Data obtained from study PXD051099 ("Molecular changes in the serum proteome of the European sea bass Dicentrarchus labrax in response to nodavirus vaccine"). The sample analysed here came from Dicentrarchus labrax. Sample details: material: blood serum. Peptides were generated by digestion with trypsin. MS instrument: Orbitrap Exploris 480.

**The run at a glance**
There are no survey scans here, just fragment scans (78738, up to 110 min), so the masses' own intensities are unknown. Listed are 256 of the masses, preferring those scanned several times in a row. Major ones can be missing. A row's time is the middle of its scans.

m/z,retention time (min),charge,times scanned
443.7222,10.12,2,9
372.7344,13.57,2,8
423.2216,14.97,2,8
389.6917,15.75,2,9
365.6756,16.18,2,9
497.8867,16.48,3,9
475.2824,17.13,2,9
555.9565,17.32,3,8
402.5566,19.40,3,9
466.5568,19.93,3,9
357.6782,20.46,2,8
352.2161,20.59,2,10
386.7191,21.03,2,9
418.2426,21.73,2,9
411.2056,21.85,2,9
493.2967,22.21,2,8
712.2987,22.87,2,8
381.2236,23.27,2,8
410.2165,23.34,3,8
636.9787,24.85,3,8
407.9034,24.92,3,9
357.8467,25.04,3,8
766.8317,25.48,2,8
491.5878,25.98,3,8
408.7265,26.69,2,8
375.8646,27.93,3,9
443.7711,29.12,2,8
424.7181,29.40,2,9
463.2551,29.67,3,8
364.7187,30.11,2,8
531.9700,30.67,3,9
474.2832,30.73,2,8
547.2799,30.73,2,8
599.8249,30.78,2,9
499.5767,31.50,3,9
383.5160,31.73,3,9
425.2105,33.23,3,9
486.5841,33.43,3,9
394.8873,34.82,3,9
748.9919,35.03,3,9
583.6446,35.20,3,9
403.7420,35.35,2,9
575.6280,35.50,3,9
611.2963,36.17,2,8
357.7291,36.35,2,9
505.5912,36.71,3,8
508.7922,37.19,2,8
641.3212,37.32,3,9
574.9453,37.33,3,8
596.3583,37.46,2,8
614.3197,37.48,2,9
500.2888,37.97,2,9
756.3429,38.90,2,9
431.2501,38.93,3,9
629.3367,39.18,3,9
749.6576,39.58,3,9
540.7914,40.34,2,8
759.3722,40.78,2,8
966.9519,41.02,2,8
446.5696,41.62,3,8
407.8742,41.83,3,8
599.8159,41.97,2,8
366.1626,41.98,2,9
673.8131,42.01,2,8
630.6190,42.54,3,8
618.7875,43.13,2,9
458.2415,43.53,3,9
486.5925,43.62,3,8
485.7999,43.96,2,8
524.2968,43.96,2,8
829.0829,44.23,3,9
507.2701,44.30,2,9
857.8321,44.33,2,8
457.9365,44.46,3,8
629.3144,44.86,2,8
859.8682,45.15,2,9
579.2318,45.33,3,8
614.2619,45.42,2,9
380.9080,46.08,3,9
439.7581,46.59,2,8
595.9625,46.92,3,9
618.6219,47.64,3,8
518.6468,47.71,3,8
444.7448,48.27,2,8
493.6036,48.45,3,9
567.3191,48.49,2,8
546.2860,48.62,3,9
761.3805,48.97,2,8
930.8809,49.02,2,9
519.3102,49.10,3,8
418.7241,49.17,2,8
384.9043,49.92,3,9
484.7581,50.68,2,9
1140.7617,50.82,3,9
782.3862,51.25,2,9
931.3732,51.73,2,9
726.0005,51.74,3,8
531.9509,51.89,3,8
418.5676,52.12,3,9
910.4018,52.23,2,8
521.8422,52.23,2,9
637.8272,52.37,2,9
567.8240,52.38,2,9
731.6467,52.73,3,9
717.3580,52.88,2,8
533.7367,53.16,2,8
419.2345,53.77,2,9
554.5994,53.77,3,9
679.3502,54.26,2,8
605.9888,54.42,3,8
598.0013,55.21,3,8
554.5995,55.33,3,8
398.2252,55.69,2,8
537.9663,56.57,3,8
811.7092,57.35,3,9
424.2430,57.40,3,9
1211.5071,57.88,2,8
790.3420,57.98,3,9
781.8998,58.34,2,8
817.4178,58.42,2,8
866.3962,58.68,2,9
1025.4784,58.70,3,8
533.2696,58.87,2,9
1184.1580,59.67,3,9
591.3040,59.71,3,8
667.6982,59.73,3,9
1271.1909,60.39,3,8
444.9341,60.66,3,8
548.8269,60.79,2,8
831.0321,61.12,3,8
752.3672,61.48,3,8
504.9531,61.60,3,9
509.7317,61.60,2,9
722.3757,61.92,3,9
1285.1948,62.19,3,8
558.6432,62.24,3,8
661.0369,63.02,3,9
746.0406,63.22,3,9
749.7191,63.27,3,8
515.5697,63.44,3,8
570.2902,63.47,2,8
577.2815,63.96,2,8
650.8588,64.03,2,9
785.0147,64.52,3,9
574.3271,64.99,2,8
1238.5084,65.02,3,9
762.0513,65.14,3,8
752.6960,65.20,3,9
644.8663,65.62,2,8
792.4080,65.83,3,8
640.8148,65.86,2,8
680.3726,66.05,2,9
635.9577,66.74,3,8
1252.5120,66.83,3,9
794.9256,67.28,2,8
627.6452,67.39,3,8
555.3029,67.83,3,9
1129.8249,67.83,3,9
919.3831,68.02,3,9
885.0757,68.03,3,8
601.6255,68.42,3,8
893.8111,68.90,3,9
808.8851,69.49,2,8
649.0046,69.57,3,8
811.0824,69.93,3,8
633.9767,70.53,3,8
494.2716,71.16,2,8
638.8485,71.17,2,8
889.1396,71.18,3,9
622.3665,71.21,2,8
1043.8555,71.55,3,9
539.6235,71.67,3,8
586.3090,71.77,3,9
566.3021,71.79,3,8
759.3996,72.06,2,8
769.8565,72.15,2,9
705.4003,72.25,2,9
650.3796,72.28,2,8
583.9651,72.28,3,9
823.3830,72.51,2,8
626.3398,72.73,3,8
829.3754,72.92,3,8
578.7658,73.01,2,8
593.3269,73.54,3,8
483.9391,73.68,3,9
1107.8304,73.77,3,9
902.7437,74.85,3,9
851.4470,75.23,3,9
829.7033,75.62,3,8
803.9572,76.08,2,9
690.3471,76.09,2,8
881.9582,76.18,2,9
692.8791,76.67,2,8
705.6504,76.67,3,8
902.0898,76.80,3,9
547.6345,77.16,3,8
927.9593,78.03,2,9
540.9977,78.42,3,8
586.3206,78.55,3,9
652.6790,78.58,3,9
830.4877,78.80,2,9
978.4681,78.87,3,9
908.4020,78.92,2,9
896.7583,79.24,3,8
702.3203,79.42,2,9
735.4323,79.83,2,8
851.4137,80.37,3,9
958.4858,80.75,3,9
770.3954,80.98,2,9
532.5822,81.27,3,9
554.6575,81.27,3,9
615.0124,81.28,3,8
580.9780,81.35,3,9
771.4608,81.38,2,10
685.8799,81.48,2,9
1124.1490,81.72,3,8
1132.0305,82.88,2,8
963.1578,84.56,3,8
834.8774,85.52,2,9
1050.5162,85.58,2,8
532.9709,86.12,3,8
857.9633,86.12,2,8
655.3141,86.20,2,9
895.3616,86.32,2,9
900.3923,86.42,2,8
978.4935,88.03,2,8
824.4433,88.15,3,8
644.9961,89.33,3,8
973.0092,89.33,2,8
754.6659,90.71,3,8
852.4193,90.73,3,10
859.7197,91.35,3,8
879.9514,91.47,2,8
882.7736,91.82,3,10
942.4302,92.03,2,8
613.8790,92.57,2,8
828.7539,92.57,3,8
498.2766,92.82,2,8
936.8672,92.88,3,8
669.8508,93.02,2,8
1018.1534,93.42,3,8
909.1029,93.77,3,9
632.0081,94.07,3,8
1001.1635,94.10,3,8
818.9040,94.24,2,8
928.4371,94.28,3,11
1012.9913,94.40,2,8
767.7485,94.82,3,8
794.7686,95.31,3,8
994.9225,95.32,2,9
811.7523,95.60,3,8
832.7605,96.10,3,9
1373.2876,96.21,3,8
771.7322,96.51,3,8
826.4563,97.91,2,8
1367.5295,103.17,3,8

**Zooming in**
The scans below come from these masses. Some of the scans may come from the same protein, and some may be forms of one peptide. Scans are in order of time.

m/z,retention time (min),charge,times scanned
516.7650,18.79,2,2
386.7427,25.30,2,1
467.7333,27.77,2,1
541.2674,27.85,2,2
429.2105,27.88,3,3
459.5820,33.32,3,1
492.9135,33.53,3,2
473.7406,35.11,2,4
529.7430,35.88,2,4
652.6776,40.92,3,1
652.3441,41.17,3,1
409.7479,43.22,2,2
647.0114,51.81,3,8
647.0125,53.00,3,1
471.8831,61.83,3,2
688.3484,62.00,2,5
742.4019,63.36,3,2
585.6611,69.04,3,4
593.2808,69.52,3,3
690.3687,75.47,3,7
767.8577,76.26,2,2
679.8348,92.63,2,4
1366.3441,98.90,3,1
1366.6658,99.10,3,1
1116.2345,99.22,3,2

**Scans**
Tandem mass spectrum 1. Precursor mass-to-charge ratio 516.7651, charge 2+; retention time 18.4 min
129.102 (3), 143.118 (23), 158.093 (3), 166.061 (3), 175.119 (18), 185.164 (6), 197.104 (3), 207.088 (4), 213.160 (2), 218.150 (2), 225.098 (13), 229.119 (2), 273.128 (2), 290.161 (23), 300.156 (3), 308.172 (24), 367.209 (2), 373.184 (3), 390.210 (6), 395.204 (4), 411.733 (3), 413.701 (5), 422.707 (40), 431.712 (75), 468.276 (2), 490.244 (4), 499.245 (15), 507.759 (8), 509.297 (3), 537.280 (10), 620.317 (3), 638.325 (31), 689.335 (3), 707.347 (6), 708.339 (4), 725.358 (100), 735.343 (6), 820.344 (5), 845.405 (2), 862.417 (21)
Assignment: GIHSTFSQR (99%)
Protein: VWFA domain-containing protein (A0A8P4KMT6)
Peak identities: 143.118 (a2) | 158.093 (y1-NH3) | 175.119 (y1) | 197.104 (int. HS-CO) | 207.088 (int. HS-H2O) | 225.098 (int. HS) | 290.161 (b3-H2O) | 308.172 (b3) | 367.209 (a4) | 373.184 (y3-NH3) | 390.210 (y3) | 395.204 (b4) | 422.707 (y7-H2O²⁺) | 431.712 (y7²⁺) | 507.759 (parent-H2O²⁺) | 537.280 (y4) | 620.317 (y5-H2O) | 638.325 (y5) | 707.347 (y6-H2O) | 725.358 (y6) | 862.417 (y7)

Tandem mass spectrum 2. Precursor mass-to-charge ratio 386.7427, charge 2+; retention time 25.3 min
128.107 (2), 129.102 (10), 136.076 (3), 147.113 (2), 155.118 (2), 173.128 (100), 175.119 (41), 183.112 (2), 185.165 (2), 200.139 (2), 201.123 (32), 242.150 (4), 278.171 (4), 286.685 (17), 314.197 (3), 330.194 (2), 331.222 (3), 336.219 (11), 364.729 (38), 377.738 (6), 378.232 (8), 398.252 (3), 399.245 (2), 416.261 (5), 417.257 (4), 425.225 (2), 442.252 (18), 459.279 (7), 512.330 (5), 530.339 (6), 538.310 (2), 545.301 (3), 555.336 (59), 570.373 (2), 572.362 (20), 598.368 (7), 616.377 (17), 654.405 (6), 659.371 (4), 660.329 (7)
Assignment: TVGARLR (55%); SLLAGRR (15%)
The fragments do not clearly separate these candidates.
Protein: START domain-containing protein (A0A8P4PWJ9), if the peptide is right
Peak identities (best match): 173.128 (a2) | 175.119 (y1) | 183.112 (b2-H2O) | 201.123 (b2) | 278.171 (y5-NH3²⁺) | 286.685 (y5²⁺) | 336.219 (y6²⁺) | 377.738 (parent-H2O²⁺) | 378.232 (parent-NH3²⁺) | 398.252 (int. GARL) | 555.336 (y5-NH3) | 570.373 (a6) | 572.362 (y5) | 598.368 (b6) | 654.405 (y6-NH3)

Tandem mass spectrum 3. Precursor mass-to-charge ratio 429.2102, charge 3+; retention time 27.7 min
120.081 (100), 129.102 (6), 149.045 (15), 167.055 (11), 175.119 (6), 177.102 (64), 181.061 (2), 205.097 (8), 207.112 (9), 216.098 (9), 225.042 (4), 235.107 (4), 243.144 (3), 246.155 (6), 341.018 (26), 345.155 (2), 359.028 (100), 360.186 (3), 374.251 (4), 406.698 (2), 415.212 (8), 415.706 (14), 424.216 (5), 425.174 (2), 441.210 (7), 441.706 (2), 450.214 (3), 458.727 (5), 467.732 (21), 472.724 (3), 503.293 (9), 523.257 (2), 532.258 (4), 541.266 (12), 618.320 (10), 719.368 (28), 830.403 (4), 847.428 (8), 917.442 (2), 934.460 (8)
Assignment: GFFSQTDEKAR (99%)
Protein: VWFA domain-containing protein (A0A8P4KMT6)
Peak identities: 120.081 (imm. F) | 175.119 (y1) | 177.102 (a2) | 205.097 (b2) | 207.112 (int. FS-CO) | 216.098 (int. SQ) | 235.107 (int. FS) | 243.144 (y4-H2O²⁺) | 246.155 (y2) | 360.186 (y6²⁺) | 374.251 (y3) | 415.212 (y7-H2O²⁺) | 415.706 (y7-NH3²⁺) | 424.216 (y7²⁺) | 458.727 (y8-H2O²⁺) | 467.732 (y8²⁺) | 503.293 (y4) | 532.258 (y9-H2O²⁺) | 541.266 (y9²⁺) | 618.320 (y5) | 719.368 (y6) | 830.403 (y7-NH3) | 847.428 (y7) | 934.460 (y8)

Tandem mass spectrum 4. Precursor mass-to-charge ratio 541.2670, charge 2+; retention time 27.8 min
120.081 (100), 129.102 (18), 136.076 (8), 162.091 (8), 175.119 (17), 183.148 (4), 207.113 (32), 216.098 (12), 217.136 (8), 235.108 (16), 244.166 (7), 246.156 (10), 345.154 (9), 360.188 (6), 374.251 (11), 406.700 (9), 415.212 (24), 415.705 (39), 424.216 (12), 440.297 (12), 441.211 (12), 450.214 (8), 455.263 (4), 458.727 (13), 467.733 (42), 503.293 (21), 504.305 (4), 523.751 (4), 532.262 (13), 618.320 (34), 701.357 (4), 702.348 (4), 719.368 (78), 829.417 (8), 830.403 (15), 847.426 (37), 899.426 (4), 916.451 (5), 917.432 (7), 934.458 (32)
Relative to scan 3, the neutral mass is about 204.09 Da lighter. The peaks in common include that scan's y4, y5, y6, y6²⁺, y7, y7²⁺, y8 and y8²⁺.
Assignment: FSQTDEKAR (99%)
Protein: VWFA domain-containing protein (A0A8P4KMT6)
Peak identities: 120.081 (imm. F) | 175.119 (y1) | 207.113 (a2) | 216.098 (int. SQ) | 235.108 (b2) | 246.156 (y2) | 345.154 (b3-H2O) | 360.188 (y6²⁺) | 374.251 (y3) | 415.212 (y7-H2O²⁺) | 415.705 (y7-NH3²⁺) | 424.216 (y7²⁺) | 458.727 (y8-H2O²⁺) | 467.733 (y8²⁺) | 503.293 (y4) | 532.262 (parent-H2O²⁺) | 618.320 (y5) | 701.357 (y6-H2O) | 702.348 (y6-NH3) | 719.368 (y6) | 829.417 (y7-H2O) | 830.403 (y7-NH3) | 847.426 (y7) | 916.451 (y8-H2O) | 917.432 (y8-NH3) | 934.458 (y8)

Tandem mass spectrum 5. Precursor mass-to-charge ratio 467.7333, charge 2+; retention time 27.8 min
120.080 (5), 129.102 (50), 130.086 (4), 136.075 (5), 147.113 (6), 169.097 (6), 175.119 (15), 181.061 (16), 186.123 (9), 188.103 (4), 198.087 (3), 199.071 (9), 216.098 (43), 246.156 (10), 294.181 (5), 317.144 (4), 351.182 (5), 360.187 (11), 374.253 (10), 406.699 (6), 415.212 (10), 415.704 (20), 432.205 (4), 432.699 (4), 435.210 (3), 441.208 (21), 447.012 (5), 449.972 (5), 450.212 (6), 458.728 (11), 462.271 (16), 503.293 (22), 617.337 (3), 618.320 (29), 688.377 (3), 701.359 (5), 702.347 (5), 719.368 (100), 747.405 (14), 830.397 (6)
Against scan 4, this peptide measures about 147.07 Da lighter. The peaks in common include scan 4's y1, y2, y3, y4, y5, y6 and y6²⁺.
Assignment: SQTDEKAR (99%)
Protein: VWFA domain-containing protein (A0A8P4KMT6)
Peak identities: 175.119 (y1) | 188.103 (a2) | 198.087 (b2-H2O) | 199.071 (b2-NH3) | 216.098 (b2) | 246.156 (y2) | 317.144 (b3) | 351.182 (y6-H2O²⁺) | 360.187 (y6²⁺) | 374.253 (y3) | 415.212 (y7-H2O²⁺) | 415.704 (y7-NH3²⁺) | 458.728 (parent-H2O²⁺) | 503.293 (y4) | 618.320 (y5) | 701.359 (y6-H2O) | 702.347 (y6-NH3) | 719.368 (y6) | 830.397 (y7-NH3)

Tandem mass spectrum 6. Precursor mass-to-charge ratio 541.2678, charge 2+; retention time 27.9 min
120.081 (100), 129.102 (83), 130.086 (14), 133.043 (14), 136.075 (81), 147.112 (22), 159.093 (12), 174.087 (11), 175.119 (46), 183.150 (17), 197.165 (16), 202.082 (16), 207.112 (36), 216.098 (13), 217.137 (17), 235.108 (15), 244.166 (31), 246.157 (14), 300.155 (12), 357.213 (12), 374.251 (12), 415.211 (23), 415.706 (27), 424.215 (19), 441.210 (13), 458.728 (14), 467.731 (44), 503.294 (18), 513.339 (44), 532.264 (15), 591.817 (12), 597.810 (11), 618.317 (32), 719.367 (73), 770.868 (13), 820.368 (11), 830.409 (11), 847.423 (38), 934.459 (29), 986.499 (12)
The same precursor as scan 4 and at about the same time. Recurring here: that scan's y3, y4, y5, y6, y7, y7²⁺, y8 and y8²⁺.
Assignment: FSQTDEKAR (99%)
Protein: VWFA domain-containing protein (A0A8P4KMT6)
Peak identities: 120.081 (imm. F) | 175.119 (y1) | 207.112 (a2) | 216.098 (int. SQ) | 235.108 (b2) | 246.157 (y2) | 374.251 (y3) | 415.211 (y7-H2O²⁺) | 415.706 (y7-NH3²⁺) | 424.215 (y7²⁺) | 458.728 (y8-H2O²⁺) | 467.731 (y8²⁺) | 503.294 (y4) | 532.264 (parent-H2O²⁺) | 618.317 (y5) | 719.367 (y6) | 830.409 (y7-NH3) | 847.423 (y7) | 934.459 (y8)

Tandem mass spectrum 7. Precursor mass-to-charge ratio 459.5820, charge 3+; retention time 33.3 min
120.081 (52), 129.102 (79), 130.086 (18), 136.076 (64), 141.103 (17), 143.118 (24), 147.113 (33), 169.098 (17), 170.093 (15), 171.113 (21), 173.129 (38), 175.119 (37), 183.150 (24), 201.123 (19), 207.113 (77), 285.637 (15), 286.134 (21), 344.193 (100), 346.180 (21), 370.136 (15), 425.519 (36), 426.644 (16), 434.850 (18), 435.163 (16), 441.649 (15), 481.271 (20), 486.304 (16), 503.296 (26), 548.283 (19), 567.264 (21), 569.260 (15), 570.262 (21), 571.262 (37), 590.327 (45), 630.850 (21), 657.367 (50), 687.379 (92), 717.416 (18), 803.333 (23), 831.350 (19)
Assignment: APLFYQPQEKR (70%)
Protein: VWFA domain-containing protein (A0A8P4KMT6), if the peptide is right
Peak identities: 120.081 (imm. F) | 136.076 (imm. Y) | 141.103 (a2) | 169.098 (b2) | 175.119 (y1) | 548.283 (y8²⁺) | 657.367 (y5)

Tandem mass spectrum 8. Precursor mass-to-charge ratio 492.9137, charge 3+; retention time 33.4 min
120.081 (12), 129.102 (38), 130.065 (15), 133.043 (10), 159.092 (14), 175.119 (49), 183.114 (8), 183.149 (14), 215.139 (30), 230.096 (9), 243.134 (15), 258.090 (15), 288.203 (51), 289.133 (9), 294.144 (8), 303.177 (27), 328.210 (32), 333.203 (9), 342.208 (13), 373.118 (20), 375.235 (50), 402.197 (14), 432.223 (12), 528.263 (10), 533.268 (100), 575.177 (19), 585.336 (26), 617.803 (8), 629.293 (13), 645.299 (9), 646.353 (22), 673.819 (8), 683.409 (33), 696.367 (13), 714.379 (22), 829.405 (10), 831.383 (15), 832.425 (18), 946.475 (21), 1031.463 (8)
Assignment: LEC[+57.0215]KNWITEQR (99%)
Protein: VWFA domain-containing protein (A0A8P4KMT6)
Peak identities: 133.043 (imm. C(cam)) | 159.092 (imm. W) | 175.119 (y1) | 215.139 (a2) | 243.134 (b2) | 289.133 (int. C[+57.0215]K) | 303.177 (y2) | 432.223 (y3) | 533.268 (y4) | 617.803 (y9²⁺) | 645.299 (b5) | 646.353 (y5) | 673.819 (y10-NH3²⁺) | 831.383 (b6) | 832.425 (y6) | 946.475 (y7)

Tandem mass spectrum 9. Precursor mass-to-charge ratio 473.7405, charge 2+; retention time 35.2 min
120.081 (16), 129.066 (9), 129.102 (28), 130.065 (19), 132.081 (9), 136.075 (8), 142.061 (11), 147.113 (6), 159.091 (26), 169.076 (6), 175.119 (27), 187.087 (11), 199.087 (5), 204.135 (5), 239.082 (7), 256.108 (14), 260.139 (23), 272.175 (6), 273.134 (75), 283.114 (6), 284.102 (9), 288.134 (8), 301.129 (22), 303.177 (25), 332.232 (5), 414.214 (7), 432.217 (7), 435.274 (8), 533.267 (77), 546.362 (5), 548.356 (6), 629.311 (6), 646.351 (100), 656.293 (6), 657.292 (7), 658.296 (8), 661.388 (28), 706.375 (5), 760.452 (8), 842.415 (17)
Compared with scan 8, this peptide measures about 530.25 Da lighter. Recurring here: that scan's y1, y2, y3, y4 and y5. Shifted by that mass: scan 8's b6 to 301.129 (b2 here).
Assignment: NWITEQR (99%)
Protein: VWFA domain-containing protein (A0A8P4KMT6)
Peak identities: 159.091 (imm. W) | 175.119 (y1) | 273.134 (a2) | 284.102 (b2-NH3) | 301.129 (b2) | 303.177 (y2) | 414.214 (b3) | 432.217 (y3) | 533.267 (y4) | 646.351 (y5)

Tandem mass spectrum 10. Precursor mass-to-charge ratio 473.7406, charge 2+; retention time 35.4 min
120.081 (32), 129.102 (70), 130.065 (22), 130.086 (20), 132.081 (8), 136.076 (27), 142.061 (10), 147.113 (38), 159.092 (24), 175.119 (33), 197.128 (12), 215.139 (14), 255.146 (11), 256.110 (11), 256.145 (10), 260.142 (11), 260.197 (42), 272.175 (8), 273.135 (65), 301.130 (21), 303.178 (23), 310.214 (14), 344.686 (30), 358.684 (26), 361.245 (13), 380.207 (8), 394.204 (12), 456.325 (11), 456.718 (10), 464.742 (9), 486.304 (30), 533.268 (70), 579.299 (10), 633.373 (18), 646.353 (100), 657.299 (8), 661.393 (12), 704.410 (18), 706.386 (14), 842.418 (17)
Same precursor as scan 9 and at about the same time. Recurring here: scan 9's b2, y1, y2, y4 and y5.
Assignment: NWITEQR (90%)
Protein: VWFA domain-containing protein (A0A8P4KMT6)
Peak identities: 159.092 (imm. W) | 175.119 (y1) | 273.135 (a2) | 301.130 (b2) | 303.178 (y2) | 533.268 (y4) | 646.353 (y5)

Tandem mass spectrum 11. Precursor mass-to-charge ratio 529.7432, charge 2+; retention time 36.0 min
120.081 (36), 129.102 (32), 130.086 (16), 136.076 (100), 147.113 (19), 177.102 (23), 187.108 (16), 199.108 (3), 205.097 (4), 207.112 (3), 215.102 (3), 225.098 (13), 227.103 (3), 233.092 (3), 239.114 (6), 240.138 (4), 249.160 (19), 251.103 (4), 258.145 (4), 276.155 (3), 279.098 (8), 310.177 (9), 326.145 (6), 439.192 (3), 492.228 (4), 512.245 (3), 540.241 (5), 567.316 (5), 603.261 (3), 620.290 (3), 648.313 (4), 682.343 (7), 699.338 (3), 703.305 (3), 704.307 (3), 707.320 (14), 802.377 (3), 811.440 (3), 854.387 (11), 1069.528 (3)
Relative to scan 3, the neutral mass is about 227.14 Da lighter. Shared peaks include that scan's b2. Shifted by that mass: that scan's y3 to 147.113 (y1 here), y4 to 276.155 (y2 here), y6 to 492.228 (y4 here), y7 to 620.290 (y5 here), y8 to 707.320 (y6 here).
Assignment: GFFSQTDEK (99%)
Protein: VWFA domain-containing protein (A0A8P4KMT6)
Peak identities: 120.081 (imm. F) | 129.102 (y1-H2O) | 130.086 (y1-NH3) | 147.113 (y1) | 177.102 (a2) | 205.097 (b2) | 258.145 (y2-H2O) | 276.155 (y2) | 492.228 (y4) | 603.261 (y5-NH3) | 620.290 (y5) | 707.320 (y6) | 854.387 (y7)

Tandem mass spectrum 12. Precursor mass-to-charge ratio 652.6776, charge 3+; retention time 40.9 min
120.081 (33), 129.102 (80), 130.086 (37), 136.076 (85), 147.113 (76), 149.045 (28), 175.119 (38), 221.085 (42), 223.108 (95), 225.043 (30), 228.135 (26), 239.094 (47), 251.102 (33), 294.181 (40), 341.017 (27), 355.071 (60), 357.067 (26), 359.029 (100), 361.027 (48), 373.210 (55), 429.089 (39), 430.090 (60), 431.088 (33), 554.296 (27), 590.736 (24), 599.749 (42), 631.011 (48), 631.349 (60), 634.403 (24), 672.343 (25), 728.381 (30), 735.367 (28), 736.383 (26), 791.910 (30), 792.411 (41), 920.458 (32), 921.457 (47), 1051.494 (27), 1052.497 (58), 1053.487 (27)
Assignment: SRPVVNVM[+15.9949]AHLSFQPEK isolated at M+1 (45%)
Protein: VWFA domain-containing protein (A0A8P4KMT6), if the peptide is right
Peak identities: 120.081 (imm. F) | 129.102 (y1-H2O) | 130.086 (y1-NH3) | 147.113 (y1) | 373.210 (y3) | 554.296 (b10²⁺) | 631.011 (parent-CH4SO³⁺) | 631.349 (parent-CH4SO³⁺ 13C) | 735.367 (y6) | 791.910 (b14²⁺) | 792.411 (b14²⁺ 13C)

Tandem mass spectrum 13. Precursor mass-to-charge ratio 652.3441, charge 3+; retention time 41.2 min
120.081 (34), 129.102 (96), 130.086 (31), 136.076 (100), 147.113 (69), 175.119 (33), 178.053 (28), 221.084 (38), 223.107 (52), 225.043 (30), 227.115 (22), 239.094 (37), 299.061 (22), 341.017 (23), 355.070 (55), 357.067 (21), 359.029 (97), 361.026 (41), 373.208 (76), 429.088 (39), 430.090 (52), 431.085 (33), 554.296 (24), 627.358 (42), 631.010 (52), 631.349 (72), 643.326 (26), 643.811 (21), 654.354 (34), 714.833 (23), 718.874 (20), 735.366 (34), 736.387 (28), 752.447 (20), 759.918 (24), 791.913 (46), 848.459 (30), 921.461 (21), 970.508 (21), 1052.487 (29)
Assignment: SRPVVNVM[+15.9949]AHLSFQPEK (90%)
Protein: VWFA domain-containing protein (A0A8P4KMT6)
Peak identities: 120.081 (imm. F) | 129.102 (y1-H2O) | 130.086 (y1-NH3) | 147.113 (y1) | 227.115 (b2-NH3) | 373.208 (y3) | 554.296 (b10²⁺) | 631.010 (parent-CH4SO³⁺) | 631.349 (parent-CH4SO³⁺ 13C) | 643.326 (y11-NH3²⁺) | 654.354 (b12²⁺) | 718.874 (b13-H2O²⁺) | 735.366 (y6) | 752.447 (b7) | 791.913 (b14²⁺) | 848.459 (y7) | 970.508 (b9)

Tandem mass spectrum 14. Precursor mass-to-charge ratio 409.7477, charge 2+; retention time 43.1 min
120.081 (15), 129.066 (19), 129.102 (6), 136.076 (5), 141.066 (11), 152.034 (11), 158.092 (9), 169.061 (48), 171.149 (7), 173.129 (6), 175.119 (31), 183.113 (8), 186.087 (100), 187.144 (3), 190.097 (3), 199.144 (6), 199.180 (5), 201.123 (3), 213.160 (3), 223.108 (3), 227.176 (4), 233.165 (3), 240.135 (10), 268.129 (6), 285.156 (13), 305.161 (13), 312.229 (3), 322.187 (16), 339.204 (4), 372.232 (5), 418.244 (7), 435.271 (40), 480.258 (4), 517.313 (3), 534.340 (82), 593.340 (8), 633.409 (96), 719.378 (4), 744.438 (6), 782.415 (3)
Assignment: GQVVLFR (98%)
Protein: VWFA domain-containing protein (A0A8P4KMT6)
Peak identities: 120.081 (imm. F) | 158.092 (a2) | 169.061 (b2-NH3) | 171.149 (int. VV-CO) | 175.119 (y1) | 186.087 (b2) | 199.144 (int. VV) | 213.160 (int. VL) | 268.129 (b3-NH3) | 285.156 (b3) | 305.161 (y2-NH3) | 312.229 (int. VVL) | 322.187 (y2) | 418.244 (y3-NH3) | 435.271 (y3) | 517.313 (y4-NH3) | 534.340 (y4) | 633.409 (y5) | 744.438 (y6-NH3)

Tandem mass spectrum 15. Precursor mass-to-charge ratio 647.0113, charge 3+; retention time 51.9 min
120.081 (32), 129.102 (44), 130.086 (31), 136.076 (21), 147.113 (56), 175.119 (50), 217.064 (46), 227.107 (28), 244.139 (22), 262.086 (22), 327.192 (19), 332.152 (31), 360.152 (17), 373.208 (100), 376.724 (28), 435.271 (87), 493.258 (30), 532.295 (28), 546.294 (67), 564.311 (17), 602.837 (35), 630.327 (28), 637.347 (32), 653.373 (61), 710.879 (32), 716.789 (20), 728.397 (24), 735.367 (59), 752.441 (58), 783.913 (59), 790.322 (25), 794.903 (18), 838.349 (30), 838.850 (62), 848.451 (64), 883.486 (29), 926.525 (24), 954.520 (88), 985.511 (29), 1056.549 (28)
Relative to scan 13, the neutral mass is about 16.00 Da lighter. Recurring here: scan 13's b7, y1, y3, y6 and y7. Moved by the same mass, divided by the ion's charge: that scan's b9 to 954.520, b10²⁺ to 546.294, b14²⁺ to 783.913.
Assignment: SRPVVNVMAHLSFQPEK (99%)
Protein: VWFA domain-containing protein (A0A8P4KMT6)
Peak identities: 120.081 (imm. F) | 129.102 (y1-H2O) | 130.086 (y1-NH3) | 147.113 (y1) | 244.139 (b2) | 327.192 (b6²⁺) | 373.208 (y3) | 376.724 (b7²⁺) | 493.258 (y8²⁺) | 546.294 (b10²⁺) | 602.837 (b11²⁺) | 630.327 (y5-H2O) | 637.347 (b12-H2O²⁺) | 653.373 (b6) | 710.879 (b13-H2O²⁺) | 735.367 (y6) | 752.441 (b7) | 783.913 (b14²⁺) | 848.451 (y7) | 883.486 (b8) | 926.525 (a9) | 954.520 (b9) | 985.511 (y8) | 1056.549 (y9)

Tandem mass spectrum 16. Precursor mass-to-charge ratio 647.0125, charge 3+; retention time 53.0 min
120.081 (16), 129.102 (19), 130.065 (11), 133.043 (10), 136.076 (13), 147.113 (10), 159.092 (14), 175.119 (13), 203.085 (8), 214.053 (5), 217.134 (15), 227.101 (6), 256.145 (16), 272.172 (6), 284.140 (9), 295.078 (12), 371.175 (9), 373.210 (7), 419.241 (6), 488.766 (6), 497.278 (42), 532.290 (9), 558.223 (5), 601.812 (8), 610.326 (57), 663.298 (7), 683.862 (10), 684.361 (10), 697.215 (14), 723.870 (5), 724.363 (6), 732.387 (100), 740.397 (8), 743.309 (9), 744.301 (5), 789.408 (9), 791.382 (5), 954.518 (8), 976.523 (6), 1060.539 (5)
Same precursor as scan 15. Recurring here: scan 15's b9, y1 and y3.
Assignment: SRPVVNVMAHLSFQPEK (60%)
Protein: VWFA domain-containing protein (A0A8P4KMT6), if the peptide is right
Peak identities: 120.081 (imm. F) | 129.102 (y1-H2O) | 147.113 (y1) | 373.210 (y3) | 954.518 (b9)

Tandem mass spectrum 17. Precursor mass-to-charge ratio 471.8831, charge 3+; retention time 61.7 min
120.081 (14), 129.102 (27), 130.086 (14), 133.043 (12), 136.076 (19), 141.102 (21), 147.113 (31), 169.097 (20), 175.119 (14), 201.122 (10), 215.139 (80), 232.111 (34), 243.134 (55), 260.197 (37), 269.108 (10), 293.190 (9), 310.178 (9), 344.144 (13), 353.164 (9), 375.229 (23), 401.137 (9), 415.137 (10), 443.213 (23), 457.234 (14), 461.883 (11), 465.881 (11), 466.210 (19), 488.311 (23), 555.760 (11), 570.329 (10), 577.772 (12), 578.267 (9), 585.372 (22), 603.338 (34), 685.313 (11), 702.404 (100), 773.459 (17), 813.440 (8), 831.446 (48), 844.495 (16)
Assignment: C[+57.0215]VDDTLSPISIR, carrying a calcium ion in place of two protons (+37.947 Da) at an undetermined site (40%)
Protein: VWFA domain-containing protein (A0A8P4KMT6), if the peptide is right
Peak identities: 133.043 (a1) | 175.119 (y1) | 232.111 (a2) | 293.190 (y5²⁺) | 465.881 (parent-H2O³⁺) | 466.210 (parent-NH3³⁺) | 577.772 (y10²⁺) | 585.372 (y5)

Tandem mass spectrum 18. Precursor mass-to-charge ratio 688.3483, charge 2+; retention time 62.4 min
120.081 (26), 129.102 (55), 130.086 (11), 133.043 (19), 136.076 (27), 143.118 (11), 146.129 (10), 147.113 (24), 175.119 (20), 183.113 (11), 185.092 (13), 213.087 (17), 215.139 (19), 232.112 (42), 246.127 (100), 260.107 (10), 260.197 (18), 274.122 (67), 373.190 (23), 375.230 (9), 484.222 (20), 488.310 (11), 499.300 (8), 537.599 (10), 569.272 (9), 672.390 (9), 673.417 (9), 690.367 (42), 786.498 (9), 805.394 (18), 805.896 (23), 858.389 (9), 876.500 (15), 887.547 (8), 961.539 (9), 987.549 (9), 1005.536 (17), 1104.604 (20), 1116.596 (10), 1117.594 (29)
Assignment: C[+57.0215]VDDTLSPISIR (90%)
Protein: VWFA domain-containing protein (A0A8P4KMT6)
Peak identities: 133.043 (a1) | 175.119 (y1) | 232.112 (a2) | 260.107 (b2) | 375.230 (y3) | 488.310 (y4) | 1116.596 (y10)

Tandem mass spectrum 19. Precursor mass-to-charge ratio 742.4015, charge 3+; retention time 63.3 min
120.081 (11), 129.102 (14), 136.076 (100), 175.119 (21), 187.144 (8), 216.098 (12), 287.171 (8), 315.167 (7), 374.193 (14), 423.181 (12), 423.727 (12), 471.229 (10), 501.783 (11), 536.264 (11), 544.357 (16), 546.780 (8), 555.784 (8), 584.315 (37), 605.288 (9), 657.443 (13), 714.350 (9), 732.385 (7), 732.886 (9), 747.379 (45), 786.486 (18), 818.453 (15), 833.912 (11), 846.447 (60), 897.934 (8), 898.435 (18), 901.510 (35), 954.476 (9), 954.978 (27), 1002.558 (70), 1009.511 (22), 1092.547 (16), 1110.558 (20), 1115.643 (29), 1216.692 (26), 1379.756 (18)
Assignment: REGQIYVYTLTDEIQLKR (99%)
Protein: VWFA domain-containing protein (A0A8P4KMT6)
Peak identities: 136.076 (imm. Y) | 175.119 (y1) | 374.193 (b6²⁺) | 423.727 (b7²⁺) | 471.229 (b4) | 501.783 (y8²⁺) | 544.357 (y4) | 546.780 (b9-H2O²⁺) | 555.784 (b9²⁺) | 584.315 (b5) | 657.443 (y5) | 747.379 (b6) | 786.486 (y6) | 818.453 (a7) | 846.447 (b7) | 901.510 (y7) | 1002.558 (y8) | 1009.511 (b8) | 1092.547 (b9-H2O) | 1110.558 (b9) | 1115.643 (y9) | 1216.692 (y10) | 1379.756 (y11)

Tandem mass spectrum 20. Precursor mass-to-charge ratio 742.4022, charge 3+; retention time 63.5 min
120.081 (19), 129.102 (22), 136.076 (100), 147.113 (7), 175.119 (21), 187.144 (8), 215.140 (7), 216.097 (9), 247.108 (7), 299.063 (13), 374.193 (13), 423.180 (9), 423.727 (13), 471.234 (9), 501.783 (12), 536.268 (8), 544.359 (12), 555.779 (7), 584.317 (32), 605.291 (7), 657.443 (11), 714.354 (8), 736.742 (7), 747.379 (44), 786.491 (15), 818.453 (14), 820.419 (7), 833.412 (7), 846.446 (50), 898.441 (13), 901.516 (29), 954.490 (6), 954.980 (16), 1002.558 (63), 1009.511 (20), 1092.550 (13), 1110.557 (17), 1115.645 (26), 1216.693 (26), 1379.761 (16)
Same precursor as scan 19 and at about the same time. Shared peaks include that scan's y5, y6, y7, y8, y8²⁺, y9, y10 and y11.
Assignment: REGQIYVYTLTDEIQLKR (99%)
Protein: VWFA domain-containing protein (A0A8P4KMT6)
Peak identities: 136.076 (imm. Y) | 175.119 (y1) | 187.144 (int. TL-CO) | 215.140 (int. TL) | 374.193 (b6²⁺) | 423.727 (b7²⁺) | 471.234 (b4) | 501.783 (y8²⁺) | 544.359 (y4) | 555.779 (b9²⁺) | 584.317 (b5) | 657.443 (y5) | 747.379 (b6) | 786.491 (y6) | 818.453 (a7) | 846.446 (b7) | 901.516 (y7) | 1002.558 (y8) | 1009.511 (b8) | 1092.550 (b9-H2O) | 1110.557 (b9) | 1115.645 (y9) | 1216.693 (y10) | 1379.761 (y11)

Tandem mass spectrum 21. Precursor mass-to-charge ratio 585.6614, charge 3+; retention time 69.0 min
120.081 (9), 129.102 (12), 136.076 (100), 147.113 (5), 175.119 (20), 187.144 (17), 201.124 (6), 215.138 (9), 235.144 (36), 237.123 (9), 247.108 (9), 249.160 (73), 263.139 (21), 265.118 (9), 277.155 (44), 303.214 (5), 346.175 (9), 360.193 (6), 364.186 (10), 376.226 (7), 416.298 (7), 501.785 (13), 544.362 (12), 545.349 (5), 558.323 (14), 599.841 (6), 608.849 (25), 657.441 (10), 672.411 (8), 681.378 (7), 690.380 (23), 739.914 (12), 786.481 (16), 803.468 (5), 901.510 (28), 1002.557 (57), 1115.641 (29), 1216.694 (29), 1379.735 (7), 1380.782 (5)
Relative to scan 19, this peptide measures about 470.22 Da lighter. The peaks in common include that scan's y4, y5, y6, y7, y8, y8²⁺, y9 and y10. Shifted by that mass: that scan's b6 to 277.155 (b2 here), b7 to 376.226 (b3 here).
Assignment: IYVYTLTDEIQLKR (99%)
Protein: VWFA domain-containing protein (A0A8P4KMT6)
Peak identities: 136.076 (imm. Y) | 175.119 (y1) | 187.144 (int. TL-CO) | 215.138 (int. TL) | 235.144 (int. YV-CO) | 237.123 (int. YT-CO) | 247.108 (int. YT-H2O) | 249.160 (a2) | 263.139 (int. YV) | 265.118 (int. YT) | 277.155 (b2) | 303.214 (y2) | 346.175 (int. VYT-H2O) | 364.186 (int. VYT) | 376.226 (b3) | 416.298 (y3) | 501.785 (y8²⁺) | 544.362 (y4) | 558.323 (y9²⁺) | 599.841 (y10-H2O²⁺) | 608.849 (y10²⁺) | 657.441 (y5) | 681.378 (y11-H2O²⁺) | 690.380 (y11²⁺) | 739.914 (y12²⁺) | 786.481 (y6) | 901.510 (y7) | 1002.557 (y8) | 1115.641 (y9) | 1216.694 (y10)

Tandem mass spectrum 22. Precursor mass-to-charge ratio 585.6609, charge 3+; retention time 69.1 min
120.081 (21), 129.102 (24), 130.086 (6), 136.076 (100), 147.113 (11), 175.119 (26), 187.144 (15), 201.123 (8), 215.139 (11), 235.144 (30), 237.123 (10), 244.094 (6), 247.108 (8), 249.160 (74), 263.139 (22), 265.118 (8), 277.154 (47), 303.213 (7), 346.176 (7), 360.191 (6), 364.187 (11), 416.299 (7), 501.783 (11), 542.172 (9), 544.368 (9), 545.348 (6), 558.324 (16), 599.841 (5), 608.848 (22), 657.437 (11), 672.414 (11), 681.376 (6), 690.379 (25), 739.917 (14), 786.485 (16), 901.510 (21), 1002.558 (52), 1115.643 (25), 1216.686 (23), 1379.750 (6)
The same precursor as scan 21 and at about the same time. The peaks in common include scan 21's y8, y8²⁺, y9, y9²⁺, y10, y10²⁺, y11²⁺ and y12²⁺.
Assignment: IYVYTLTDEIQLKR (99%)
Protein: VWFA domain-containing protein (A0A8P4KMT6)
Peak identities: 136.076 (imm. Y) | 175.119 (y1) | 187.144 (int. TL-CO) | 215.139 (int. TL) | 235.144 (int. YV-CO) | 237.123 (int. YT-CO) | 247.108 (int. YT-H2O) | 249.160 (a2) | 263.139 (int. YV) | 265.118 (int. YT) | 277.154 (b2) | 303.213 (y2) | 346.176 (int. VYT-H2O) | 364.187 (int. VYT) | 416.299 (y3) | 501.783 (y8²⁺) | 558.324 (y9²⁺) | 599.841 (y10-H2O²⁺) | 608.848 (y10²⁺) | 657.437 (y5) | 681.376 (y11-H2O²⁺) | 690.379 (y11²⁺) | 739.917 (y12²⁺) | 786.485 (y6) | 901.510 (y7) | 1002.558 (y8) | 1115.643 (y9) | 1216.686 (y10) | 1379.750 (y11)

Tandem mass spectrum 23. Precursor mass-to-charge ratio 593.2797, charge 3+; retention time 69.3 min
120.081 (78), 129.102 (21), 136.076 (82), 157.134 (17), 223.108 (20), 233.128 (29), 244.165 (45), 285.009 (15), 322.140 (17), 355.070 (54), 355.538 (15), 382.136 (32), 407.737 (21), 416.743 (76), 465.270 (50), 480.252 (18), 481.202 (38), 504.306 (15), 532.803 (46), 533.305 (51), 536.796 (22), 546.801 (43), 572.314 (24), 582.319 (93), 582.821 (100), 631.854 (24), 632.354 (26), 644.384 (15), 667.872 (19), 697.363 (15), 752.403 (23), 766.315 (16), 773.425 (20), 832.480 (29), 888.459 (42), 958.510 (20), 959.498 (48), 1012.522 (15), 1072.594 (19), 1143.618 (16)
Assignment: DKNTC[+57.0215]FPYTIYMPK (60%)
Protein: VWFA domain-containing protein (A0A8P4KMT6), if the peptide is right
Peak identities: 120.081 (imm. F) | 129.102 (y1-H2O) | 136.076 (imm. Y) | 244.165 (y2) | 752.403 (y6) | 766.315 (b6) | 1012.522 (y8)

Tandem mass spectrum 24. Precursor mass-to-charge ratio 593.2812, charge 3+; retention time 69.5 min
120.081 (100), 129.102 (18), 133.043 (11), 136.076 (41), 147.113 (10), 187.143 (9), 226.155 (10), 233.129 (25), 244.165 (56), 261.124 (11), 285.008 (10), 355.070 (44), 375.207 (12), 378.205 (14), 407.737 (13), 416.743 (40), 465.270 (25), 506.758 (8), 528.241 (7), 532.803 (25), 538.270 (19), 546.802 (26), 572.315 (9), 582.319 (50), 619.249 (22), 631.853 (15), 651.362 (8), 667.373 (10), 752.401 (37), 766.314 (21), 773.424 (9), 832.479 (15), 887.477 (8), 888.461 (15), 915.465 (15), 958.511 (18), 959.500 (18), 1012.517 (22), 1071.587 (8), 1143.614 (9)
Assignment: DKNTC[+57.0215]FPYTIYMPK (99%)
Protein: VWFA domain-containing protein (A0A8P4KMT6)
Peak identities: 120.081 (imm. F) | 129.102 (y1-H2O) | 133.043 (imm. C(cam)) | 136.076 (imm. Y) | 147.113 (y1) | 226.155 (y2-H2O) | 244.165 (y2) | 261.124 (y4-NH3²⁺) | 375.207 (y3) | 378.205 (int. YTI) | 506.758 (y8²⁺) | 538.270 (y4) | 619.249 (b5) | 651.362 (y5) | 752.401 (y6) | 766.314 (b6) | 915.465 (y7) | 1012.517 (y8)

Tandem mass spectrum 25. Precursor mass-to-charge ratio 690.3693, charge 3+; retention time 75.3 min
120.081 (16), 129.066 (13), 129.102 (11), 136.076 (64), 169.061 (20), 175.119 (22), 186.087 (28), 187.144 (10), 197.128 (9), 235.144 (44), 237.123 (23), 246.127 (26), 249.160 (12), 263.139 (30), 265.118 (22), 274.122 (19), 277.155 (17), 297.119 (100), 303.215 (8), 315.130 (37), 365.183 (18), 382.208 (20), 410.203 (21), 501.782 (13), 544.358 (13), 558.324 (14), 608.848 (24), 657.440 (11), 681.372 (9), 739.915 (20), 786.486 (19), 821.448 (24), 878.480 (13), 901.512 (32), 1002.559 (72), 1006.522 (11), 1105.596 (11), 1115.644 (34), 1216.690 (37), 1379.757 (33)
Compared with scan 19, this peptide measures about 156.10 Da lighter. The peaks in common include scan 19's y5, y6, y7, y8, y8²⁺, y9, y10 and y11. Moved by the same mass: that scan's b4 to 315.130 (b3 here).
Assignment: EGQIYVYTLTDEIQLKR (99%)
Protein: VWFA domain-containing protein (A0A8P4KMT6)
Peak identities: 136.076 (imm. Y) | 169.061 (b2-H2O) | 175.119 (y1) | 186.087 (int. GQ) | 235.144 (int. YV-CO) | 237.123 (int. YT-CO) | 249.160 (int. IY-CO) | 263.139 (int. YV) | 265.118 (int. YT) | 277.155 (int. IY) | 297.119 (b3-H2O) | 303.215 (y2) | 315.130 (b3) | 410.203 (b4-H2O) | 501.782 (y8²⁺) | 544.358 (y4) | 558.324 (y9²⁺) | 608.848 (y10²⁺) | 657.440 (y5) | 681.372 (y11-H2O²⁺) | 739.915 (y12²⁺) | 786.486 (y6) | 821.448 (y13²⁺) | 901.512 (y7) | 1002.559 (y8) | 1115.644 (y9) | 1216.690 (y10) | 1379.757 (y11)

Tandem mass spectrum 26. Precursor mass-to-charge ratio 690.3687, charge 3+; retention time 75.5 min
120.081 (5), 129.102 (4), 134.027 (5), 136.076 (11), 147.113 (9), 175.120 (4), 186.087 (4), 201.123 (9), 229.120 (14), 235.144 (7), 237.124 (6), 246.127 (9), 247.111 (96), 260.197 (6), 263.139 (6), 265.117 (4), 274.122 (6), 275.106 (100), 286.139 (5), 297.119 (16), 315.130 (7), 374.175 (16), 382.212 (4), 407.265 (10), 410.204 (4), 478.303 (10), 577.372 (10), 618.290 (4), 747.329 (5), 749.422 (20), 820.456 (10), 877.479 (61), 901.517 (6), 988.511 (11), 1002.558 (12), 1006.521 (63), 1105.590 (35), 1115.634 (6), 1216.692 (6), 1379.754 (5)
Same precursor as scan 25 and at about the same time. Recurring here: scan 25's b3, y1, y7, y8, y9, y10 and y11.
Assignment: EGQIYVYTLTDEIQLKR (90%)
Protein: VWFA domain-containing protein (A0A8P4KMT6)
Peak identities: 136.076 (imm. Y) | 175.120 (y1) | 297.119 (b3-H2O) | 315.130 (b3) | 410.204 (b4-H2O) | 901.517 (y7) | 1002.558 (y8) | 1115.634 (y9) | 1216.692 (y10) | 1379.754 (y11)

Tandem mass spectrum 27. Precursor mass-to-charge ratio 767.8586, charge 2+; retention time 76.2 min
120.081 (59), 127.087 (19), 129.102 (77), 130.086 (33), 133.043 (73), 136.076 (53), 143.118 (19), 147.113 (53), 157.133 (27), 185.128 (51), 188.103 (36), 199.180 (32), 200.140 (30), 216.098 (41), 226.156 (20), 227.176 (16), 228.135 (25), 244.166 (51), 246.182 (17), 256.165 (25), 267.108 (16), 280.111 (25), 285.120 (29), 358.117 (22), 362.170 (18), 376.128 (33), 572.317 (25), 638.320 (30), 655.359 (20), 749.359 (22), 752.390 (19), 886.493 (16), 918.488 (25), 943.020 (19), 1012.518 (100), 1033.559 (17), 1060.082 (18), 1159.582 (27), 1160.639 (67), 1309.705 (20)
Against scan 24, this peptide measures about 243.12 Da lighter. Recurring here: that scan's y1, y2 and y8. Shifted by that mass: scan 24's b5 to 376.128 (b3 here).
Assignment: NTC[+57.0215]FPYTIYMPK (99%)
Protein: VWFA domain-containing protein (A0A8P4KMT6)
Peak identities: 120.081 (imm. F) | 129.102 (y1-H2O) | 130.086 (y1-NH3) | 133.043 (imm. C(cam)) | 136.076 (imm. Y) | 147.113 (y1) | 188.103 (a2) | 216.098 (b2) | 226.156 (y2-H2O) | 244.166 (y2) | 358.117 (b3-H2O) | 362.170 (int. PYT) | 376.128 (b3) | 638.320 (int. PYTIY) | 1012.518 (y8) | 1159.582 (y9)

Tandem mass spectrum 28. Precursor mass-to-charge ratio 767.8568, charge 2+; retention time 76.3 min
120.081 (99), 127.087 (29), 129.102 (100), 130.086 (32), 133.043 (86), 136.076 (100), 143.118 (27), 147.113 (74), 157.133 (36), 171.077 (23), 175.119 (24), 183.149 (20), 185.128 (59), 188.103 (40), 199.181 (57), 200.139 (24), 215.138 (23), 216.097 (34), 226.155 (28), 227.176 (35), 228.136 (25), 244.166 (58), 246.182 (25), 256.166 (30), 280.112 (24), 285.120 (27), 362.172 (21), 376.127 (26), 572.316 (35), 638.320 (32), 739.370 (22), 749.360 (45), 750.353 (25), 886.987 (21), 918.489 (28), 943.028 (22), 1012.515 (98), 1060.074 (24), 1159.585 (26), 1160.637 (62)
The same precursor as scan 27 and at about the same time. Shared peaks include that scan's b2, b3, y1, y2, y8 and y9.
Assignment: NTC[+57.0215]FPYTIYMPK (90%)
Protein: VWFA domain-containing protein (A0A8P4KMT6)
Peak identities: 120.081 (imm. F) | 129.102 (y1-H2O) | 130.086 (y1-NH3) | 133.043 (imm. C(cam)) | 136.076 (imm. Y) | 147.113 (y1) | 188.103 (a2) | 216.097 (b2) | 226.155 (y2-H2O) | 244.166 (y2) | 362.172 (int. PYT) | 376.127 (b3) | 638.320 (int. PYTIY) | 1012.515 (y8) | 1159.585 (y9)

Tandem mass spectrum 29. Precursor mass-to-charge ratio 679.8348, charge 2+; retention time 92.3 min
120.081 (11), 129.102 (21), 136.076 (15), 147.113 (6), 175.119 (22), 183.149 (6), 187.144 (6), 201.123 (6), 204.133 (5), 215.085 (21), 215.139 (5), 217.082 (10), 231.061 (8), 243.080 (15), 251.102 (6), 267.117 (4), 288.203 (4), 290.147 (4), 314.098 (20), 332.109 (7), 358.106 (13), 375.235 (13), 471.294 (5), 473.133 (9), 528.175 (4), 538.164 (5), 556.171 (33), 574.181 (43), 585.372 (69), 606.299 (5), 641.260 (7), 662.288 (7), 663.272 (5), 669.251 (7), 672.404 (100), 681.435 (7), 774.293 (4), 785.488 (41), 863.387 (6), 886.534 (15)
Against scan 18, this peptide measures about 17.03 Da lighter. Shared peaks include scan 18's y1 and y3. Moved by the same mass: that scan's b2 to 243.080.
Assignment: C[+39.9949]VDDTLSPISIR (75%)
Protein: VWFA domain-containing protein (A0A8P4KMT6), if the peptide is right
Peak identities: 175.119 (y1) | 187.144 (int. TL-CO) | 201.123 (int. LS) | 215.085 (a2) | 215.139 (int. TL) | 217.082 (int. DT) | 231.061 (int. DD) | 243.080 (b2) | 288.203 (y2) | 314.098 (int. DDT-H2O) | 332.109 (int. DDT) | 358.106 (b3) | 375.235 (y3) | 471.294 (y4-NH3) | 473.133 (b4) | 556.171 (b5-H2O) | 574.181 (b5) | 585.372 (y5) | 669.251 (b6-H2O) | 672.404 (y6) | 774.293 (b7) | 785.488 (y7) | 886.534 (y8)

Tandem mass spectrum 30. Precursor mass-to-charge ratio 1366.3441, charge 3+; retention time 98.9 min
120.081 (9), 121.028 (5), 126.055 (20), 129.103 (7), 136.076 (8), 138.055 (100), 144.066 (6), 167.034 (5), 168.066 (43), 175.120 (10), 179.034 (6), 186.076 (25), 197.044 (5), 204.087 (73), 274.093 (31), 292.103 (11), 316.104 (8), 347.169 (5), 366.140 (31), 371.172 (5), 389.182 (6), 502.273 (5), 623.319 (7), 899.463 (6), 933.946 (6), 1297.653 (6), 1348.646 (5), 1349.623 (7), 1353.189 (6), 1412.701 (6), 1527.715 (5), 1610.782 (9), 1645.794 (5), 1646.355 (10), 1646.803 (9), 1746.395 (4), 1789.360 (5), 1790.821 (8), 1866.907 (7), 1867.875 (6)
Assignment: FGTTISSLADLNGDGLRDVAVGAPLEDDNGGAVYIYLGDR (90%)
Protein: VWFA domain-containing protein (A0A8P4KMT6)
Peak identities: 120.081 (imm. F) | 136.076 (imm. Y) | 175.120 (y1) | 347.169 (y3) | 389.182 (b4-H2O) | 502.273 (b5-H2O) | 623.319 (y5) | 899.463 (y7) | 933.946 (y17²⁺) | 1297.653 (y12) | 1353.189 (y26²⁺) | 1412.701 (y13) | 1527.715 (y14) | 1645.794 (y32²⁺) | 1789.360 (y35²⁺) | 1866.907 (y17)

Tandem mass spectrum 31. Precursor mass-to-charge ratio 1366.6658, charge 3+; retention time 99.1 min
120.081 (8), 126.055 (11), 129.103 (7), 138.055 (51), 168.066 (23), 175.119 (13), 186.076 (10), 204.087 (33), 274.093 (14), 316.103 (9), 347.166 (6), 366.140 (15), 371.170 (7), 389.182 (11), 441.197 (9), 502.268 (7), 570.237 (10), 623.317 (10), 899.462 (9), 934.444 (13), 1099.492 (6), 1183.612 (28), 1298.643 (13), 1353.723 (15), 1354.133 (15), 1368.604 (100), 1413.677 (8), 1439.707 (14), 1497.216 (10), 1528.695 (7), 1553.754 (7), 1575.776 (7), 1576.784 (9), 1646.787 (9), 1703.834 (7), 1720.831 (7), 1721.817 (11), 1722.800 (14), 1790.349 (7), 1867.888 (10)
Against scan 30, this peptide measures about 0.97 Da heavier. Recurring here: that scan's y1, y3, y5 and y7. Moved by the same mass, divided by the ion's charge: scan 30's y12 to 1298.643, y13 to 1413.677, y14 to 1528.695, y17 to 1867.888, y17²⁺ to 934.444.
Assignment: FGTTISSLADLNGDGLRDVAVGAPLEDDN[+0.9840]GGAVYIYLGDR (90%)
Protein: VWFA domain-containing protein (A0A8P4KMT6)
Peak identities: 120.081 (imm. F) | 175.119 (y1) | 347.166 (y3) | 389.182 (b4-H2O) | 502.268 (b5-H2O) | 623.317 (y5) | 899.462 (y7) | 934.444 (y17²⁺) | 1183.612 (y11) | 1298.643 (y12) | 1413.677 (y13) | 1439.707 (y28²⁺) | 1528.695 (y14) | 1867.888 (y17)

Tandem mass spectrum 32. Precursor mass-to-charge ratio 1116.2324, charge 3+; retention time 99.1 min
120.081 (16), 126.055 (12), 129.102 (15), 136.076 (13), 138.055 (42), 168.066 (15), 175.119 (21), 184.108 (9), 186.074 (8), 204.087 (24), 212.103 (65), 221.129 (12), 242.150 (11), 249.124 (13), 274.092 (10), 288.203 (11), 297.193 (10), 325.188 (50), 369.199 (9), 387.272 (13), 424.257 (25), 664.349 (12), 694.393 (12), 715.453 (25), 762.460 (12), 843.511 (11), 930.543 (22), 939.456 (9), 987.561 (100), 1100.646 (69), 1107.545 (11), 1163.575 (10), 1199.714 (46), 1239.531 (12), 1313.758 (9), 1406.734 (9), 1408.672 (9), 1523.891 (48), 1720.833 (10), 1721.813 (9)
Assignment: FFGQAIDEDTDLGEDGLPNIVIGSQGTAVVLR (90%)
Protein: VWFA domain-containing protein (A0A8P4KMT6)
Peak identities: 120.081 (imm. F) | 175.119 (y1) | 184.108 (int. PN-CO) | 212.103 (int. PN) | 288.203 (y2) | 325.188 (int. LPN) | 387.272 (y3) | 424.257 (int. PNIV) | 664.349 (b6) | 715.453 (y7) | 762.460 (y15²⁺) | 843.511 (y8) | 930.543 (y9) | 987.561 (y10) | 1100.646 (y11) | 1199.714 (y12) | 1239.531 (b11) | 1523.891 (y15)

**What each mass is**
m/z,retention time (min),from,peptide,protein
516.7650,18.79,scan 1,GIHSTFSQR,VWFA domain-containing protein (A0A8P4KMT6)
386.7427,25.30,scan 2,TVGARLR (uncertain),"START domain-containing protein (A0A8P4PWJ9), if the peptide is right"
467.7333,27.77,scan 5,SQTDEKAR,VWFA domain-containing protein (A0A8P4KMT6)
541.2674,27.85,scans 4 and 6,FSQTDEKAR,VWFA domain-containing protein (A0A8P4KMT6)
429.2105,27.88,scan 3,GFFSQTDEKAR,VWFA domain-containing protein (A0A8P4KMT6)
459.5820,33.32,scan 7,APLFYQPQEKR (uncertain),"VWFA domain-containing protein (A0A8P4KMT6), if the peptide is right"
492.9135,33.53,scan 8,LEC[+57.0215]KNWITEQR,VWFA domain-containing protein (A0A8P4KMT6)
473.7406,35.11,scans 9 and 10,NWITEQR,VWFA domain-containing protein (A0A8P4KMT6)
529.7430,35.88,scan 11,GFFSQTDEK,VWFA domain-containing protein (A0A8P4KMT6)
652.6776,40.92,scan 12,SRPVVNVM[+15.9949]AHLSFQPEK isolated at M+1 (only a guess),"VWFA domain-containing protein (A0A8P4KMT6), if the peptide is right"
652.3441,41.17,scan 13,SRPVVNVM[+15.9949]AHLSFQPEK,VWFA domain-containing protein (A0A8P4KMT6)
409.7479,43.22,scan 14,GQVVLFR,VWFA domain-containing protein (A0A8P4KMT6)
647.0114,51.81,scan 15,SRPVVNVMAHLSFQPEK,VWFA domain-containing protein (A0A8P4KMT6)
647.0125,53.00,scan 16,SRPVVNVMAHLSFQPEK (uncertain),"VWFA domain-containing protein (A0A8P4KMT6), if the peptide is right"
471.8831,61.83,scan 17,C[+57.0215]VDDTLSPISIR + a calcium ion in place of two protons (+37.947 Da) (site open) (only a guess),"VWFA domain-containing protein (A0A8P4KMT6), if the peptide is right"
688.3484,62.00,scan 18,C[+57.0215]VDDTLSPISIR,VWFA domain-containing protein (A0A8P4KMT6)
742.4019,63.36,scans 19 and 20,REGQIYVYTLTDEIQLKR,VWFA domain-containing protein (A0A8P4KMT6)
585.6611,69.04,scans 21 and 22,IYVYTLTDEIQLKR,VWFA domain-containing protein (A0A8P4KMT6)
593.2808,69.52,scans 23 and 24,DKNTC[+57.0215]FPYTIYMPK,VWFA domain-containing protein (A0A8P4KMT6)
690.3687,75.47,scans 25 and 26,EGQIYVYTLTDEIQLKR,VWFA domain-containing protein (A0A8P4KMT6)
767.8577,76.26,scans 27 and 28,NTC[+57.0215]FPYTIYMPK,VWFA domain-containing protein (A0A8P4KMT6)
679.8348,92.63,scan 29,C[+39.9949]VDDTLSPISIR (uncertain),"VWFA domain-containing protein (A0A8P4KMT6), if the peptide is right"
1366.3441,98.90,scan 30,FGTTISSLADLNGDGLRDVAVGAPLEDDNGGAVYIYLGDR,VWFA domain-containing protein (A0A8P4KMT6)
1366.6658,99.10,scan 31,FGTTISSLADLNGDGLRDVAVGAPLEDDN[+0.9840]GGAVYIYLGDR,VWFA domain-containing protein (A0A8P4KMT6)
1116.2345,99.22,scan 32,FFGQAIDEDTDLGEDGLPNIVIGSQGTAVVLR,VWFA domain-containing protein (A0A8P4KMT6)

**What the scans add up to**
- Scans 1, 3, 4, 5, 6, 8, 9, 10, 11, 13, 14, 15, 18, 19, 20, 21, 22, 24, 25, 26, 27, 28, 30, 31 and 32: 17 peptides of VWFA domain-containing protein (A0A8P4KMT6). These scans cover residues 428-445, 487-504, 516-555, 558-566, 578-626, 685-695 and 705-730 of its 819 residues. Scans 7, 12, 16, 17, 23 and 29 may belong here too.